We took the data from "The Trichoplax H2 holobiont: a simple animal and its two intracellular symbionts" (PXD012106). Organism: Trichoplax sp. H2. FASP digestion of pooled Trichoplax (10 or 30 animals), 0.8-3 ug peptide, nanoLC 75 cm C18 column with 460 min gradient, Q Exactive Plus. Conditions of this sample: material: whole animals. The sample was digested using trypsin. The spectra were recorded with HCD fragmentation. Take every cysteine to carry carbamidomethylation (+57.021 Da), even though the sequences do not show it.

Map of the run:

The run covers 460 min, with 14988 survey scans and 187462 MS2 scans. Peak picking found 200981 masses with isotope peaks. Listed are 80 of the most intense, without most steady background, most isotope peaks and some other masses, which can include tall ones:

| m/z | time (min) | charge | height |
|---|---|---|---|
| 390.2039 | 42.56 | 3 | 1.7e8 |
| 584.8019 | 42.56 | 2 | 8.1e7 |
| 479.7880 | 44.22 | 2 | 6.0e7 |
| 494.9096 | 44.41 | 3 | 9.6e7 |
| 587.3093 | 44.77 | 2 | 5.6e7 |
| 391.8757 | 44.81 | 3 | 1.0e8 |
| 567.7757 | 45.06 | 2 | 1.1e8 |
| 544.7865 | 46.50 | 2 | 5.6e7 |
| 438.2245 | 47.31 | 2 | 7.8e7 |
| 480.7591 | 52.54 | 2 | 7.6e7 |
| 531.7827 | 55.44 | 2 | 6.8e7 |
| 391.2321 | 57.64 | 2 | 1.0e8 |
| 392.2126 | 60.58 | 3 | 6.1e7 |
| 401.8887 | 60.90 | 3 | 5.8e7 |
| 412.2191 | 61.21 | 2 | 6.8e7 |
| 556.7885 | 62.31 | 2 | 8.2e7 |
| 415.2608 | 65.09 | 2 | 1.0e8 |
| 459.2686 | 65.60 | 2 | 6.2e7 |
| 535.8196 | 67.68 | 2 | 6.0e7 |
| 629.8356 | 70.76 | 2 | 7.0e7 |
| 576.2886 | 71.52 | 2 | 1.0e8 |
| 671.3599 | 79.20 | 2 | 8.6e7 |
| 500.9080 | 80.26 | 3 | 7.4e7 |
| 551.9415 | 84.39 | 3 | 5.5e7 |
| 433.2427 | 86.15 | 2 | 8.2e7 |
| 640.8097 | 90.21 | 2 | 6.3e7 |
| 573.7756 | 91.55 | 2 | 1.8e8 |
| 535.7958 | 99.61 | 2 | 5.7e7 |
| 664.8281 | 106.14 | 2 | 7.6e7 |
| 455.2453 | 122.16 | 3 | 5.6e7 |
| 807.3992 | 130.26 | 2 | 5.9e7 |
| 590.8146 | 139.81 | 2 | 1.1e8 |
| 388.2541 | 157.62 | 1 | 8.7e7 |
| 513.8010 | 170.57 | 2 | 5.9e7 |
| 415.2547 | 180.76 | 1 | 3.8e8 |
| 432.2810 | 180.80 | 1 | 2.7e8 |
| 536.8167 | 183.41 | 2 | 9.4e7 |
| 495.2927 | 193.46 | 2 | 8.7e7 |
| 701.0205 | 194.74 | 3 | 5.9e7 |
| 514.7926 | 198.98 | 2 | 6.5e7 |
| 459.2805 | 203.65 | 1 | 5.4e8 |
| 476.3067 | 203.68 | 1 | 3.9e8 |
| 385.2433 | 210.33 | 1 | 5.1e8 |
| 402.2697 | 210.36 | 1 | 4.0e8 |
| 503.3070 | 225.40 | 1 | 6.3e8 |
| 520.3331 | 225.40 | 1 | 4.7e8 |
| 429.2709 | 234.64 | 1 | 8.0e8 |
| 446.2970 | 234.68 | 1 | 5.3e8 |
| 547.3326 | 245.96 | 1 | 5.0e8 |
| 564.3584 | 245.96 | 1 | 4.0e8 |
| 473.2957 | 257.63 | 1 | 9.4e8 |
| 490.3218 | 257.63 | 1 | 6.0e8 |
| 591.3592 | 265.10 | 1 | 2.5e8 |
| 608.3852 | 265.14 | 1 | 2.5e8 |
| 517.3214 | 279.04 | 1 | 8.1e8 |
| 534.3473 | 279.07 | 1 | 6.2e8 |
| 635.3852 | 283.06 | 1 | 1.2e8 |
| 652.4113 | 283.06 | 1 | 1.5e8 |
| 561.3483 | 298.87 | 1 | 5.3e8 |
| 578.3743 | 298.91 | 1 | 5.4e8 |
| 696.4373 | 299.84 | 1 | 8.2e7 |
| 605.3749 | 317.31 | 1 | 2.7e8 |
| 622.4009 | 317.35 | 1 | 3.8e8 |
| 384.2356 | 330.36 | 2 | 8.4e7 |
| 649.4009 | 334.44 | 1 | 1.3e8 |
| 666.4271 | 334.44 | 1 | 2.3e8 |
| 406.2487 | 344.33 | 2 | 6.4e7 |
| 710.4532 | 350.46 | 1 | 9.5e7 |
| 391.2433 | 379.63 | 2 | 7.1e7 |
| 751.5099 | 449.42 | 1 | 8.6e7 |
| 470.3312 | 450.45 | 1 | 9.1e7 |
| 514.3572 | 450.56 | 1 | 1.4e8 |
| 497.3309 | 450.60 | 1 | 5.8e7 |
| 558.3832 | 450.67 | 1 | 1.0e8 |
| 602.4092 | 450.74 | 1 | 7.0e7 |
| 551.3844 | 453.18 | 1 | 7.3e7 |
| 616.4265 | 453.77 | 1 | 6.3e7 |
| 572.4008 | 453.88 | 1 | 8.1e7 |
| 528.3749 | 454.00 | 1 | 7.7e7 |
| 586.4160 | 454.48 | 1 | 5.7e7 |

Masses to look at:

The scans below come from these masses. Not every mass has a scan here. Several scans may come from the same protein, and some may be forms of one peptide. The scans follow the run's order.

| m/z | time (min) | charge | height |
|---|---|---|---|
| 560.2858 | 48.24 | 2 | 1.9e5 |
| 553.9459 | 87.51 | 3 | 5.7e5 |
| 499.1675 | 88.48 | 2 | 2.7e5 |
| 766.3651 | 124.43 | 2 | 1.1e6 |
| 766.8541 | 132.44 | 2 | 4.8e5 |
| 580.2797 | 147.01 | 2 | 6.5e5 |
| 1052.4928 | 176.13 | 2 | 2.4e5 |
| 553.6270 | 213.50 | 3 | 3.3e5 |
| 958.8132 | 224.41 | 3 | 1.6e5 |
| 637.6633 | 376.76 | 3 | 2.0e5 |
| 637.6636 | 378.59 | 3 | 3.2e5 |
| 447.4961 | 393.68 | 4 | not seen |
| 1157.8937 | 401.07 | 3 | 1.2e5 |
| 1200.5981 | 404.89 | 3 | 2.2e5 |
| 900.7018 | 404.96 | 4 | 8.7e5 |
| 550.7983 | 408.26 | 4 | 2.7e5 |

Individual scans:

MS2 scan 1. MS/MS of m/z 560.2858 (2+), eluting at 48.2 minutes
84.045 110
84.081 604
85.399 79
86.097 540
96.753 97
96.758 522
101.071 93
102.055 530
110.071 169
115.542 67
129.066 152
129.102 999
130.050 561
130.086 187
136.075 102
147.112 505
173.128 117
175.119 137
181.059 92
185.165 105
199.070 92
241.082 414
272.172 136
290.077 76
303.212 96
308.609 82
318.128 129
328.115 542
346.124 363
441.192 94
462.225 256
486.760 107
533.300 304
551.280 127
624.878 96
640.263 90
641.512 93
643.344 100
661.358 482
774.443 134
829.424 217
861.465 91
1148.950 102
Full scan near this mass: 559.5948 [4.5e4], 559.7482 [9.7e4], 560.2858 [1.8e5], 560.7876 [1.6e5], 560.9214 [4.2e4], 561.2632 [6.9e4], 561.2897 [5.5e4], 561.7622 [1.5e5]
Best match: [+42.0106]-SESLQTERK, probability 99%
From: Acyl-coenzyme A oxidase (TRIADDRAFT_64114, B3S2B5, Trichoplax adhaerens)
Explained peaks:
147.112 y1
303.212 y2
533.300 y4
661.358 y5
774.443 y6
861.465 y7
130.050 b1
346.124 b3
129.102 y1-18
130.086 y1-17
643.344 y5-18
486.760 y8-18^2+
241.082 b2-18
328.115 b3-18
441.192 b4-18
102.055 a1
318.128 a3
551.280 parent-18^2+
84.045 E-18 immonium
84.081 K-17 immonium
86.097 L/I immonium
101.071 Q immonium

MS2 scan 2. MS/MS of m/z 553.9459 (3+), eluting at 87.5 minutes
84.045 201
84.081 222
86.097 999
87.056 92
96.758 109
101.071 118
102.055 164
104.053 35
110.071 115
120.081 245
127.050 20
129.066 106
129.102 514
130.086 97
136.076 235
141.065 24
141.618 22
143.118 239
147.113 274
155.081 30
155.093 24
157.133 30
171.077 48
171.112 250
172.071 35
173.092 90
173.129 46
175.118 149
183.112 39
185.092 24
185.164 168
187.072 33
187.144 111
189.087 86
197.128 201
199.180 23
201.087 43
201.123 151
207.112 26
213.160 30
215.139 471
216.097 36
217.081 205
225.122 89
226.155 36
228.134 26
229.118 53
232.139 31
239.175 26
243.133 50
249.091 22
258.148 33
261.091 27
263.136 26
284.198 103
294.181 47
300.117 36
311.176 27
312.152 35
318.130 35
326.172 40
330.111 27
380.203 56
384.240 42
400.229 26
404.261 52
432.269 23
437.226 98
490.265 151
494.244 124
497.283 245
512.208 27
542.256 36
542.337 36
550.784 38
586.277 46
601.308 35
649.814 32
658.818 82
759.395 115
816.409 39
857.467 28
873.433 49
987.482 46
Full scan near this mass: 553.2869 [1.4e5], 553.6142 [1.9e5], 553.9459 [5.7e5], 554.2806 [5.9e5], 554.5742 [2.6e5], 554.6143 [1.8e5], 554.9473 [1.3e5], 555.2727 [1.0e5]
Best match: ELTDTLNGGPEETRK, probability 99%
From: Acyl-coenzyme A oxidase (TRIADDRAFT_64114, B3S2B5, Trichoplax adhaerens)
Explained peaks:
147.113 y1
404.261 y3
759.395 y6
380.203 y6^2+
816.409 y7
873.433 y8
437.226 y8^2+
987.482 y9
494.244 y9^2+
550.784 y10^2+
601.308 y11^2+
658.818 y12^2+
243.133 b2
129.102 y1-18
130.086 y1-17
258.148 y4-18^2+
649.814 y12-18^2+
225.122 b2-18
326.172 b3-18
542.256 b5-18
102.055 a1
215.139 a2
300.117 internal-TDT-18
318.130 internal-TDT
84.045 E-18 immonium
84.081 K-17 immonium
86.097 L/I immonium
87.056 N immonium

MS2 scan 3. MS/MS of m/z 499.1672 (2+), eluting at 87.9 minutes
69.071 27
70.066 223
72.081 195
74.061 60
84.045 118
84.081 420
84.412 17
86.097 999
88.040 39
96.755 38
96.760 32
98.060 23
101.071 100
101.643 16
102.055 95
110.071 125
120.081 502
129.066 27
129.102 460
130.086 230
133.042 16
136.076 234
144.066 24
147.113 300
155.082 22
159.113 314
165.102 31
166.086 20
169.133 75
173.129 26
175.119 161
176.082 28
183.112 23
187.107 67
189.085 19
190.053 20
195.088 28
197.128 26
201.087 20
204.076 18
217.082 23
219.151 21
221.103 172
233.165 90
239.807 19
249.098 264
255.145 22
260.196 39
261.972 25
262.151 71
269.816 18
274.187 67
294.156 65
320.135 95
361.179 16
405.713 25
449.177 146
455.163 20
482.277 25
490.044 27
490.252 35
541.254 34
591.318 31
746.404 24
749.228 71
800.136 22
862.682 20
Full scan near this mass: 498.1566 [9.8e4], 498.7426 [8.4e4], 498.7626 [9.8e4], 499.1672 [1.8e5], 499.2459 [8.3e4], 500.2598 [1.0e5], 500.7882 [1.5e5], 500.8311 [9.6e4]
Best match: not identified

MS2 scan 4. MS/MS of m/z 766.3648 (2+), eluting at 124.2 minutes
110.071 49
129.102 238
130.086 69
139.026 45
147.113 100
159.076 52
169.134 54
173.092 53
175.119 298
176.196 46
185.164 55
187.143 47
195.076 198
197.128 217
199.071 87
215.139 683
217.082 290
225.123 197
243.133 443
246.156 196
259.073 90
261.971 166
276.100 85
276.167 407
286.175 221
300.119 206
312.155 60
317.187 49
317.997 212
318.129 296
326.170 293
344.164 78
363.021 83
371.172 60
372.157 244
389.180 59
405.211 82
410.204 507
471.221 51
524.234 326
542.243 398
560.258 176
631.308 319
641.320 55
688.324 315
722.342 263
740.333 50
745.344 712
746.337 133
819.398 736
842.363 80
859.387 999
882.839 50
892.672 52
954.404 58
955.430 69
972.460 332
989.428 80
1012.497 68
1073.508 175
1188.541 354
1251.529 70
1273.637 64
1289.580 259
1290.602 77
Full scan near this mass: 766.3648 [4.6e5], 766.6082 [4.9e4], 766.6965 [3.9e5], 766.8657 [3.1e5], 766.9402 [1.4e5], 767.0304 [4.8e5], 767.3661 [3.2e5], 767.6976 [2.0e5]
Against scan 2, the neutral mass is about 128.10 Da lighter. Recurring here: scan 2's b2. Shifted by that mass: that scan's y3 to 276.167 (y2 here), y6 to 631.308 (y5 here), y7 to 688.324 (y6 here), y8 to 745.344 (y7 here), y9 to 859.387 (y8 here).
Best match: ELTDTLNGGPEETR, probability 99%
From: Acyl-coenzyme A oxidase (TRIADDRAFT_64114, B3S2B5, Trichoplax adhaerens)
Explained peaks:
175.119 y1
276.167 y2
405.211 y3
631.308 y5
688.324 y6
745.344 y7
859.387 y8
972.460 y9
1073.508 y10
1188.541 y11
1289.580 y12
243.133 b2
560.258 b5
842.363 y8-17
955.430 y9-17
225.123 b2-18
326.170 b3-18
542.243 b5-18
215.139 a2
199.071 internal-TD-18
217.082 internal-TD
300.119 internal-TDT-18
318.129 internal-TDT

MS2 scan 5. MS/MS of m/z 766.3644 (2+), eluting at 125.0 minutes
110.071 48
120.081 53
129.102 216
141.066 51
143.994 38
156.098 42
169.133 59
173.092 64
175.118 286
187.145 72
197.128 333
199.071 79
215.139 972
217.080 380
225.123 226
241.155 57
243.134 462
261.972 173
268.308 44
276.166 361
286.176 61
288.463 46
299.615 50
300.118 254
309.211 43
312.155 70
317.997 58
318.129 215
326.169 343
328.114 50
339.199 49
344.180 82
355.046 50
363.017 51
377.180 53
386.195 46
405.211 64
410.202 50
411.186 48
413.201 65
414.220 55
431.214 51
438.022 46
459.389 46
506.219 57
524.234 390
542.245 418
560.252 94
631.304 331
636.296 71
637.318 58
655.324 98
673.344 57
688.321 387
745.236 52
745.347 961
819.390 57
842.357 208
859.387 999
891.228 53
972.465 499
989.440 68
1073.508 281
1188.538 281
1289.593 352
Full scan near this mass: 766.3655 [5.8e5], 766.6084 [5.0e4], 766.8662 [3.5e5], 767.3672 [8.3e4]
Same precursor as scan 4. The peaks in common include scan 4's y5, y6, y7, y8, y9, y10, y11 and y12.
Best match: ELTDTLNGGPEETR, probability 99%
From: Acyl-coenzyme A oxidase (TRIADDRAFT_64114, B3S2B5, Trichoplax adhaerens)
Explained peaks:
175.118 y1
276.166 y2
405.211 y3
631.304 y5
688.321 y6
745.347 y7
859.387 y8
972.465 y9
1073.508 y10
1188.538 y11
1289.593 y12
243.134 b2
344.180 b3
560.252 b5
673.344 b6
842.357 y8-17
636.296 y12-18^2+
225.123 b2-18
326.169 b3-18
542.245 b5-18
655.324 b6-18
215.139 a2
199.071 internal-TD-18
217.080 internal-TD
300.118 internal-TDT-18
318.129 internal-TDT
431.214 internal-LTDT

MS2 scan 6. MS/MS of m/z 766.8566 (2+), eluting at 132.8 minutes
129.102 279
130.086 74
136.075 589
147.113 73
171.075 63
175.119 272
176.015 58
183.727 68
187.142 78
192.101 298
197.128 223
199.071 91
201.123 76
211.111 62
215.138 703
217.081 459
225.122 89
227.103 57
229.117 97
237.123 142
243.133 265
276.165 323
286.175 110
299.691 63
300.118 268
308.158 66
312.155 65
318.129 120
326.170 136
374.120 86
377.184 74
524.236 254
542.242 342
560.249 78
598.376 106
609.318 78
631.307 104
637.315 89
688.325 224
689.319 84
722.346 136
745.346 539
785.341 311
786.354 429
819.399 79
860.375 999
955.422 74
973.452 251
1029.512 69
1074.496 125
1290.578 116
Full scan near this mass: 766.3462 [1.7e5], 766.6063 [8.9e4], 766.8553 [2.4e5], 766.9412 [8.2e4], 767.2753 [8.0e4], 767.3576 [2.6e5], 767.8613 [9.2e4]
Relative to scan 4, the neutral mass is about 0.98 Da heavier. The peaks in common include scan 4's b2, b5, y1, y2, y5, y6 and y7. Shifted by that mass: scan 4's y8 to 860.375, y9 to 973.452, y10 to 1074.496, y12 to 1290.578.
Best match: ELTDTLN[+0.9840]GGPEETR, probability 99%
From: Acyl-coenzyme A oxidase (TRIADDRAFT_64114, B3S2B5, Trichoplax adhaerens)
Explained peaks:
175.119 y1
276.165 y2
631.307 y5
688.325 y6
745.346 y7
860.375 y8
973.452 y9
1074.496 y10
1290.578 y12
243.133 b2
560.249 b5
225.122 b2-18
326.170 b3-18
542.242 b5-18
215.138 a2
199.071 internal-TD-18
201.123 internal-LN[+0.9840]-28
217.081 internal-TD
227.103 internal-PE
229.117 internal-LN[+0.9840]
300.118 internal-TDT-18
318.129 internal-TDT

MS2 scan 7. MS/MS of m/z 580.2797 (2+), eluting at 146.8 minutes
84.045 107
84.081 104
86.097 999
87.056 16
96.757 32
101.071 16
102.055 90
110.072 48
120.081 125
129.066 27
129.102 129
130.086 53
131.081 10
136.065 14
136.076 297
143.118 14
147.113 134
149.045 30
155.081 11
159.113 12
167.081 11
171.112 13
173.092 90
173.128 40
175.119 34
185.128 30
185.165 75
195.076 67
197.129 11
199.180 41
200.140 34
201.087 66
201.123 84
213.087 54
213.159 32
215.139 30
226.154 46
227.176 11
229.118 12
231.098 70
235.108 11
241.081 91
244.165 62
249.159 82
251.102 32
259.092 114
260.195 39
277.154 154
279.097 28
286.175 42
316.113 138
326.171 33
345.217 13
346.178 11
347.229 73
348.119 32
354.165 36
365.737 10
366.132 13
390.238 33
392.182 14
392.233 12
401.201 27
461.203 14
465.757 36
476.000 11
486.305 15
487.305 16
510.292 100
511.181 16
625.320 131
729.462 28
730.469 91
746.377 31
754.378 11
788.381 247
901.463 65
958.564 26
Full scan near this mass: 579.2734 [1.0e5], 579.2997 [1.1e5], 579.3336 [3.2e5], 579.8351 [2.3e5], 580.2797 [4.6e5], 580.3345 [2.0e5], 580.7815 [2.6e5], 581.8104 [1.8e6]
Best match: EEIYDYSIK, probability 99%
From: Acyl-coenzyme A oxidase (TRIADDRAFT_64114, B3S2B5, Trichoplax adhaerens)
Explained peaks:
147.113 y1
260.195 y2
347.229 y3
510.292 y4
625.320 y5
788.381 y6
901.463 y7
259.092 b2
129.102 y1-18
130.086 y1-17
241.081 b2-18
354.165 b3-18
102.055 a1
231.098 a2
173.128 internal-SI-28
201.123 internal-SI
249.159 internal-IY-28
251.102 internal-YS
277.154 internal-IY
279.097 internal-YD
348.119 internal-DYS-18
366.132 internal-DYS
392.182 internal-IYD
84.045 E-18 immonium
84.081 K-17 immonium
86.097 L/I immonium
136.076 Y immonium

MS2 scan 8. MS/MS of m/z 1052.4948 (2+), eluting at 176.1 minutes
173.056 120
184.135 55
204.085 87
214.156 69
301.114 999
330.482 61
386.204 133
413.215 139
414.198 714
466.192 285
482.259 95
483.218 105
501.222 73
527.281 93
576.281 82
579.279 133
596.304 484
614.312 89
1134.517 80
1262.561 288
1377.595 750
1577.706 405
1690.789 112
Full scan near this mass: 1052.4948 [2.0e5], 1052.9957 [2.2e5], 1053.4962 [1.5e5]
Best match: not identified

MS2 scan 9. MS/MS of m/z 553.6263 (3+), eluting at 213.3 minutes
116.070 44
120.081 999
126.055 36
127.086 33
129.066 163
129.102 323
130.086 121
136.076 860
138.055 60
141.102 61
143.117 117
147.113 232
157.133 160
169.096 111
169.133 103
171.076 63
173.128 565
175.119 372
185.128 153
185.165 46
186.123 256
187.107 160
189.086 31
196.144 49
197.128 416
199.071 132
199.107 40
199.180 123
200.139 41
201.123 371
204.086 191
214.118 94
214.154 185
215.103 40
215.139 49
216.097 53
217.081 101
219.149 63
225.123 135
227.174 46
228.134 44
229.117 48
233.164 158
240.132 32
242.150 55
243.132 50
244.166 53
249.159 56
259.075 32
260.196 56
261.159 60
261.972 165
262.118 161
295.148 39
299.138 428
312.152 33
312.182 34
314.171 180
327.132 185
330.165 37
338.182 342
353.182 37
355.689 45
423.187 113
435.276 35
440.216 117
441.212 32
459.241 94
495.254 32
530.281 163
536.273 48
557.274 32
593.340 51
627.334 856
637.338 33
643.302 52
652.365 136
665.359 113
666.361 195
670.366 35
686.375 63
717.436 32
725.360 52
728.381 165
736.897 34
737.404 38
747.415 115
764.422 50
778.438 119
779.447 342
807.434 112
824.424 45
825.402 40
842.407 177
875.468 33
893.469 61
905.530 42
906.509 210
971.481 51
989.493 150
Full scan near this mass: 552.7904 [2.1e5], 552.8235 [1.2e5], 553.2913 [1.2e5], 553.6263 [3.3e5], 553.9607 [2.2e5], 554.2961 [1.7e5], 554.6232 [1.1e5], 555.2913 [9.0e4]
Best match: QIESLVFNTPAFHR, probability 99%
From: Acyl-coenzyme A oxidase (TRIADDRAFT_64114, B3S2B5, Trichoplax adhaerens)
Explained peaks:
175.119 y1
459.241 y3
530.281 y4
627.334 y5
314.171 y5^2+
728.381 y6
989.493 y8
495.254 y8^2+
242.150 b2
295.148 y2-17
355.689 y6-18^2+
825.402 y7-17
971.481 y8-18
536.273 y9-17^2+
225.123 b2-17
353.182 b3-18
440.216 b4-18
652.365 b6-18
214.154 a2
330.165 internal-IES
120.081 F immonium

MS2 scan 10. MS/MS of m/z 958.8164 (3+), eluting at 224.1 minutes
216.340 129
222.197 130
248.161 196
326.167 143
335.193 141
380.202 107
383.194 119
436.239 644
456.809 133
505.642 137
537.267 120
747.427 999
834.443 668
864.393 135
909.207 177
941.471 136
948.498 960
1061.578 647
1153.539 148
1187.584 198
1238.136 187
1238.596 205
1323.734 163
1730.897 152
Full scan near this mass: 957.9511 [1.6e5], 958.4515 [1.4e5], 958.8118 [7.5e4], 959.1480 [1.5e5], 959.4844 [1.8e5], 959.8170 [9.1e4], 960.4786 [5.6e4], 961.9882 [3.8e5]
Best match: GLETTATYDESKQEFILNSPTITSTK, probability 90%
From: Acyl-coenzyme A oxidase (TRIADDRAFT_64114, B3S2B5, Trichoplax adhaerens)
Explained peaks:
248.161 y2
335.193 y3
436.239 y4
747.427 y7
834.443 y8
948.498 y9
1061.578 y10
383.194 b4-18

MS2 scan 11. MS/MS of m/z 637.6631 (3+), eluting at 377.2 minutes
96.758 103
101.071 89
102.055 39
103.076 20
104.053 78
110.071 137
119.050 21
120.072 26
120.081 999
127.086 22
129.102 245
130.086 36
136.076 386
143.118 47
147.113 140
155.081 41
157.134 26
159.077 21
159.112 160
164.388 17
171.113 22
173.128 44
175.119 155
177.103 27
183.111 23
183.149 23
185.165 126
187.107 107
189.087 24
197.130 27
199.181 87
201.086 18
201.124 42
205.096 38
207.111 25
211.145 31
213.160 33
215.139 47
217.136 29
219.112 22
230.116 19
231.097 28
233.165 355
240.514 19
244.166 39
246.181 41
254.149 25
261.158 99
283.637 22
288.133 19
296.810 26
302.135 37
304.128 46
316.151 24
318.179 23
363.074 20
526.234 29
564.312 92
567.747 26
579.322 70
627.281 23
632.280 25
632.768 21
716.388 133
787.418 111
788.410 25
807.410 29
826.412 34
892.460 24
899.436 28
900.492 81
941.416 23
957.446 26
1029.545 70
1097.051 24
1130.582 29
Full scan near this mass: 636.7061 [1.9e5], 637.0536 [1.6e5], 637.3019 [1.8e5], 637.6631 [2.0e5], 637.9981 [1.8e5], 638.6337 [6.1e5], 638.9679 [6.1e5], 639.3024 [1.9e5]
Best match: IFGTYAQTELAHGTFVR, probability 99%
From: Acyl-coenzyme A oxidase (TRIADDRAFT_64114, B3S2B5, Trichoplax adhaerens)
Explained peaks:
175.119 y1
579.322 y5
716.388 y6
787.418 y7
900.492 y8
1029.545 y9
1130.582 y10
899.436 y16^2+
261.158 b2
318.179 b3
788.410 y14-18^2+
233.165 a2
159.077 internal-GT
177.103 internal-FG-28
205.096 internal-FG
231.097 internal-TE
101.071 Q immonium
102.055 E immonium
110.071 H immonium
120.081 F immonium
136.076 Y immonium

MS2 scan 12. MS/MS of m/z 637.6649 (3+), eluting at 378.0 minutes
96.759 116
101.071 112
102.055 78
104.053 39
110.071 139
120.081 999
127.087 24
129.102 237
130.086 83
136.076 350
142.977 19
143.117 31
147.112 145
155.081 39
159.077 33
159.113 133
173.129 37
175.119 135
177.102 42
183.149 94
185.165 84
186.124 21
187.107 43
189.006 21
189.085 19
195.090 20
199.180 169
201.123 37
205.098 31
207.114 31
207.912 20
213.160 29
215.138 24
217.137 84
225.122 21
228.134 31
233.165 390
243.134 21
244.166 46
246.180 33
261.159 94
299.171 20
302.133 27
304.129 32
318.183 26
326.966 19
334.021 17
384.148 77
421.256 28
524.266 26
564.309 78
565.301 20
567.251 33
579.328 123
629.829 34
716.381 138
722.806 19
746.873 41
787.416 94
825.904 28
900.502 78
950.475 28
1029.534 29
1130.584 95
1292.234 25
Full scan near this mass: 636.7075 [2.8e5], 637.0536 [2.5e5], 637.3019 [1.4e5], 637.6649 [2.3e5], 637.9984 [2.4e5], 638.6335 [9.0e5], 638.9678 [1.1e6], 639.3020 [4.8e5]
Same precursor as scan 11. Recurring here: scan 11's b3, y1, y5, y6, y7, y8, y9 and y10.
Best match: IFGTYAQTELAHGTFVR, probability 99%
From: Acyl-coenzyme A oxidase (TRIADDRAFT_64114, B3S2B5, Trichoplax adhaerens)
Explained peaks:
175.119 y1
421.256 y3
579.328 y5
716.381 y6
787.416 y7
900.502 y8
1029.534 y9
1130.584 y10
629.829 y11^2+
746.873 y13^2+
825.904 y15^2+
261.159 b2
318.183 b3
233.165 a2
159.077 internal-GT
177.102 internal-FG-28
205.098 internal-FG
215.138 internal-EL-28
225.122 internal-EL-18
243.134 internal-EL
101.071 Q immonium
102.055 E immonium
110.071 H immonium
120.081 F immonium
136.076 Y immonium

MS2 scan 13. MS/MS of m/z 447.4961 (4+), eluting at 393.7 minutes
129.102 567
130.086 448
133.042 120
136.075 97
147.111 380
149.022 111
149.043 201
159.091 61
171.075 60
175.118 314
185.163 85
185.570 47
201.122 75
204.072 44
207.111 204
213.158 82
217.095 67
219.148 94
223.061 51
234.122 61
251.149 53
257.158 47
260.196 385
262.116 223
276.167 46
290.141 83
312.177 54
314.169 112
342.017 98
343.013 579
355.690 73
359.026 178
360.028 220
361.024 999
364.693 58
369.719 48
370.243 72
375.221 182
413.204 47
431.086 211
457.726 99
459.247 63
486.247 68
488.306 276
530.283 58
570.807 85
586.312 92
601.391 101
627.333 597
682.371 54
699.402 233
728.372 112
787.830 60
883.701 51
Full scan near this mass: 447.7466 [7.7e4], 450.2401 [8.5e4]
Compared with scan 9, this peptide measures about 128.10 Da heavier. Recurring here: that scan's y1, y3, y4, y5, y5^2+ and y6. Shifted by that mass: that scan's b2 to 370.243 (b3 here).
Best match: KQIESLVFNTPAFHR, probability 99%
From: Acyl-coenzyme A oxidase (TRIADDRAFT_64114, B3S2B5, Trichoplax adhaerens)
Explained peaks:
175.118 y1
312.177 y2
459.247 y3
530.283 y4
627.333 y5
314.169 y5^2+
728.372 y6
364.693 y6^2+
257.158 b2
370.243 b3
586.312 b5
699.402 b6
355.690 y6-18^2+
413.204 y7-17^2+
486.247 y8-18^2+
682.371 b6-17

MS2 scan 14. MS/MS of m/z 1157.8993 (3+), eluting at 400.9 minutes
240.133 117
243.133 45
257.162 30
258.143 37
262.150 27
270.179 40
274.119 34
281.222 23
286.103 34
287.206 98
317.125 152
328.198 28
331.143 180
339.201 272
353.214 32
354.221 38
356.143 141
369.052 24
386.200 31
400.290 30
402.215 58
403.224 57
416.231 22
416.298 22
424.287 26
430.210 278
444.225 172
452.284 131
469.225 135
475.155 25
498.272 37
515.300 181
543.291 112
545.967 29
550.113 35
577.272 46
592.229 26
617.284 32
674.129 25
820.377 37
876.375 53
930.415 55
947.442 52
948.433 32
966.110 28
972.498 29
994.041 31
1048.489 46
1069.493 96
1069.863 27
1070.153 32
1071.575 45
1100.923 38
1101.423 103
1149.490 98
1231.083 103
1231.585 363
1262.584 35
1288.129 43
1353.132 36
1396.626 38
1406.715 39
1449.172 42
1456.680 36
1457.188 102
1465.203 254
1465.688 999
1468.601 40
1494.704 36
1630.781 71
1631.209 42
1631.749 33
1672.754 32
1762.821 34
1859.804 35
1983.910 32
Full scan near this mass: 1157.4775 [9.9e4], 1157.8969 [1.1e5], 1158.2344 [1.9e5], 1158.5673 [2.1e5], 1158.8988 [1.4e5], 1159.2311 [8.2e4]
Best match: LVGCIPEEIPVGLHVGMFSSSISDQGTEEQQK, probability 90%
From: Acyl-coenzyme A oxidase (TRIADDRAFT_64114, B3S2B5, Trichoplax adhaerens)
Explained peaks:
403.224 y3
947.442 y8
1149.490 y10
1262.584 y11
1231.083 y23^2+
1465.203 y27^2+
270.179 b3
430.210 b4
543.291 b5
257.162 y2-18
258.143 y2-17
386.200 y3-17
930.415 y8-17
1456.680 y27-17^2+
402.215 a4
515.300 a5
1457.188 y27-17^2+ isotope

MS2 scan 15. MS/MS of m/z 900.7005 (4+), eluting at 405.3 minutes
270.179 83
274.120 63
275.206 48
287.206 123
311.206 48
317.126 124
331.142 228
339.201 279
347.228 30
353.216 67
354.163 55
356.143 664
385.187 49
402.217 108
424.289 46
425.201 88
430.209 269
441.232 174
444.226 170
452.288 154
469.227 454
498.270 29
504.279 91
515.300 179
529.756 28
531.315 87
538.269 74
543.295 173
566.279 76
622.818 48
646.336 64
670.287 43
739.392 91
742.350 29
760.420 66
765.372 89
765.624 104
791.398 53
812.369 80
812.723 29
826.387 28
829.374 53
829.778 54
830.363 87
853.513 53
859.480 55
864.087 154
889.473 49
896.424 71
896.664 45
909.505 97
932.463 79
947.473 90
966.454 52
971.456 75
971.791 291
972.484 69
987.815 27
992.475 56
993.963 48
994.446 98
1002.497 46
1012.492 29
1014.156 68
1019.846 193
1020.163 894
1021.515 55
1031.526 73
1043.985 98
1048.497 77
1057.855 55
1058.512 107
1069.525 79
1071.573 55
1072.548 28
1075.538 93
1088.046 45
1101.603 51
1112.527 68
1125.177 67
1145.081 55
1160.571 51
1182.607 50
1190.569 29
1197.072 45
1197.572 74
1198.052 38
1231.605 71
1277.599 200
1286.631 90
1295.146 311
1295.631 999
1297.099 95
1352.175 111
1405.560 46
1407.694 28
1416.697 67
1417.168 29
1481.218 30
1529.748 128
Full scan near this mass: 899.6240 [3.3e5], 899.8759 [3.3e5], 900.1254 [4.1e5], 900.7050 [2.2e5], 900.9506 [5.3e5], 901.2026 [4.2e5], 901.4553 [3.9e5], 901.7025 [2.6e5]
Relative to scan 14, this peptide measures about 128.10 Da heavier. Recurring here: that scan's b3, b4 and b5. Shifted by that mass, divided by the ion's charge: scan 14's y3 to 531.315 (y4 here), y8 to 1075.538 (y9 here), y10 to 1277.599 (y11 here), y23^2+ to 1295.146 (y24^2+ here).
Best match: LVGCIPEEIPVGLHVGMFSSSISDQGTEEQQKK, probability 90%
From: Acyl-coenzyme A oxidase (TRIADDRAFT_64114, B3S2B5, Trichoplax adhaerens)
Explained peaks:
275.206 y2
531.315 y4
947.473 y8
1075.538 y9
538.269 y9^2+
1190.569 y10
1277.599 y11
826.387 y15^2+
993.963 y18^2+
1197.072 y22^2+
1295.146 y24^2+
1019.846 y28^3+
270.179 b3
430.209 b4
543.295 b5
1058.512 y9-17
529.756 y9-17^2+
1286.631 y24-17^2+
1407.694 y26-17^2+
402.217 a4
515.300 a5
1197.572 y22^2+ isotope

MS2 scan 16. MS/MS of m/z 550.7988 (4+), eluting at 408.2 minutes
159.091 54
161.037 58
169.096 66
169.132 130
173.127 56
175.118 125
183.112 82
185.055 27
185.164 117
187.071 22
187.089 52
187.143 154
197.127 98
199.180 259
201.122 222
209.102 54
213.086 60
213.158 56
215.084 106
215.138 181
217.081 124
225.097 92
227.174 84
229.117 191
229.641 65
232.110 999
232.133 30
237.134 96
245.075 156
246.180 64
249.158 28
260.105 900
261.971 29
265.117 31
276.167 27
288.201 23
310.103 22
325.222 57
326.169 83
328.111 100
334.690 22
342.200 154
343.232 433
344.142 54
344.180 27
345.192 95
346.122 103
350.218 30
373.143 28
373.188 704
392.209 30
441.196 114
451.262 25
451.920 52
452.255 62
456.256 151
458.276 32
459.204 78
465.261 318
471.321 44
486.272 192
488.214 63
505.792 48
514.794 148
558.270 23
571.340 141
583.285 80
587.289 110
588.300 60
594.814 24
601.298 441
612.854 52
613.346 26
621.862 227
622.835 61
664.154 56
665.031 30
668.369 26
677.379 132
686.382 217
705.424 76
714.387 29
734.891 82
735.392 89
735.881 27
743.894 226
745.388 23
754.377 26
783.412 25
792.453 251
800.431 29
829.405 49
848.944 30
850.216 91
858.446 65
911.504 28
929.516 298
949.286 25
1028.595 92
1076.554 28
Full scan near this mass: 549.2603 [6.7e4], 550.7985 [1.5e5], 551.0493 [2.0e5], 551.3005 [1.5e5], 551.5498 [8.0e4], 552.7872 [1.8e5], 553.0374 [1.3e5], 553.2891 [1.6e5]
Best match: CVIIDLDETLVHSSFKPVK, probability 99%
From: protein-serine/threonine phosphatase (TRIADDRAFT_15923, B3RS78, Trichoplax adhaerens)
Explained peaks:
246.180 y2
343.232 y3
705.424 y6
792.453 y7
929.516 y8
465.261 y8^2+
514.794 y9^2+
571.340 y10^2+
621.862 y11^2+
686.382 y12^2+
743.894 y13^2+
800.431 y14^2+
260.105 b2
373.188 b3
486.272 b4
601.298 b5
714.387 b6
829.405 b7
325.222 y3-18
911.504 y8-18
456.256 y8-18^2+
505.792 y9-18^2+
612.854 y11-18^2+
613.346 y11-17^2+
677.379 y12-18^2+
734.891 y13-18^2+
848.944 y15-18^2+
583.285 b5-18
232.110 a2
345.192 a3
458.276 a4
169.132 internal-PV-28
185.164 internal-VI-28
187.143 internal-TL-28
197.127 internal-PV
199.180 internal-II-28
201.122 internal-ID-28
213.158 internal-VI
215.138 internal-TL
217.081 internal-DE-28
225.097 internal-HS
227.174 internal-II
229.117 internal-ID
237.134 internal-VH
245.075 internal-DE
276.167 internal-FK
326.169 internal-ETL-18
328.111 internal-DET-18
342.200 internal-IID
344.142 internal-DLD
344.180 internal-ETL
346.122 internal-DET
350.218 internal-LVH
451.262 internal-TLVH
459.204 internal-LDET
735.392 y13-18^2+ isotope

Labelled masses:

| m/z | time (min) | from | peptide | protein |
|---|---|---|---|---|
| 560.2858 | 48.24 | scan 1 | [+42.0106]-SESLQTERK | Acyl-coenzyme A oxidase (B3S2B5) |
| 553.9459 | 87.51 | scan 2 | ELTDTLNGGPEETRK | Acyl-coenzyme A oxidase (B3S2B5) |
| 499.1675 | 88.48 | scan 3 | not assigned | - |
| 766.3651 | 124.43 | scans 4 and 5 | ELTDTLNGGPEETR | Acyl-coenzyme A oxidase (B3S2B5) |
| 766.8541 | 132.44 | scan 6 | ELTDTLN[+0.9840]GGPEETR | Acyl-coenzyme A oxidase (B3S2B5) |
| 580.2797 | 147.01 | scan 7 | EEIYDYSIK | Acyl-coenzyme A oxidase (B3S2B5) |
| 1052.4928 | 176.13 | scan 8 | not assigned | - |
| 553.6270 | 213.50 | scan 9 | QIESLVFNTPAFHR | Acyl-coenzyme A oxidase (B3S2B5) |
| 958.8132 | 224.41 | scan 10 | GLETTATYDESKQEFILNSPTITSTK | Acyl-coenzyme A oxidase (B3S2B5) |
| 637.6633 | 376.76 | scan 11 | IFGTYAQTELAHGTFVR | Acyl-coenzyme A oxidase (B3S2B5) |
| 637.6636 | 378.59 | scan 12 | IFGTYAQTELAHGTFVR | Acyl-coenzyme A oxidase (B3S2B5) |
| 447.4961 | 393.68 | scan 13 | KQIESLVFNTPAFHR | Acyl-coenzyme A oxidase (B3S2B5) |
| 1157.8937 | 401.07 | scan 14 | LVGCIPEEIPVGLHVGMFSSSISDQGTEEQQK | Acyl-coenzyme A oxidase (B3S2B5) |
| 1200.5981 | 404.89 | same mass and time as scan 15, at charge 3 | LVGCIPEEIPVGLHVGMFSSSISDQGTEEQQKK | Acyl-coenzyme A oxidase (B3S2B5) |
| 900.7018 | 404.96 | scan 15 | LVGCIPEEIPVGLHVGMFSSSISDQGTEEQQKK | Acyl-coenzyme A oxidase (B3S2B5) |
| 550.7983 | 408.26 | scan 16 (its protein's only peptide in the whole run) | CVIIDLDETLVHSSFKPVK | protein-serine/threonine phosphatase (B3RS78) (rests on one peptide) |

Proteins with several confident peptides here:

- Scans 1, 2, 4, 5, 6, 7, 9, 10, 11, 12, 13, 14 and 15: 10 peptides of Acyl-coenzyme A oxidase (TRIADDRAFT_64114, B3S2B5, Trichoplax adhaerens). These scans cover residues 2-10, 18-32, 34-48, 57-65, 91-123 and 133-175 of its 603 residues.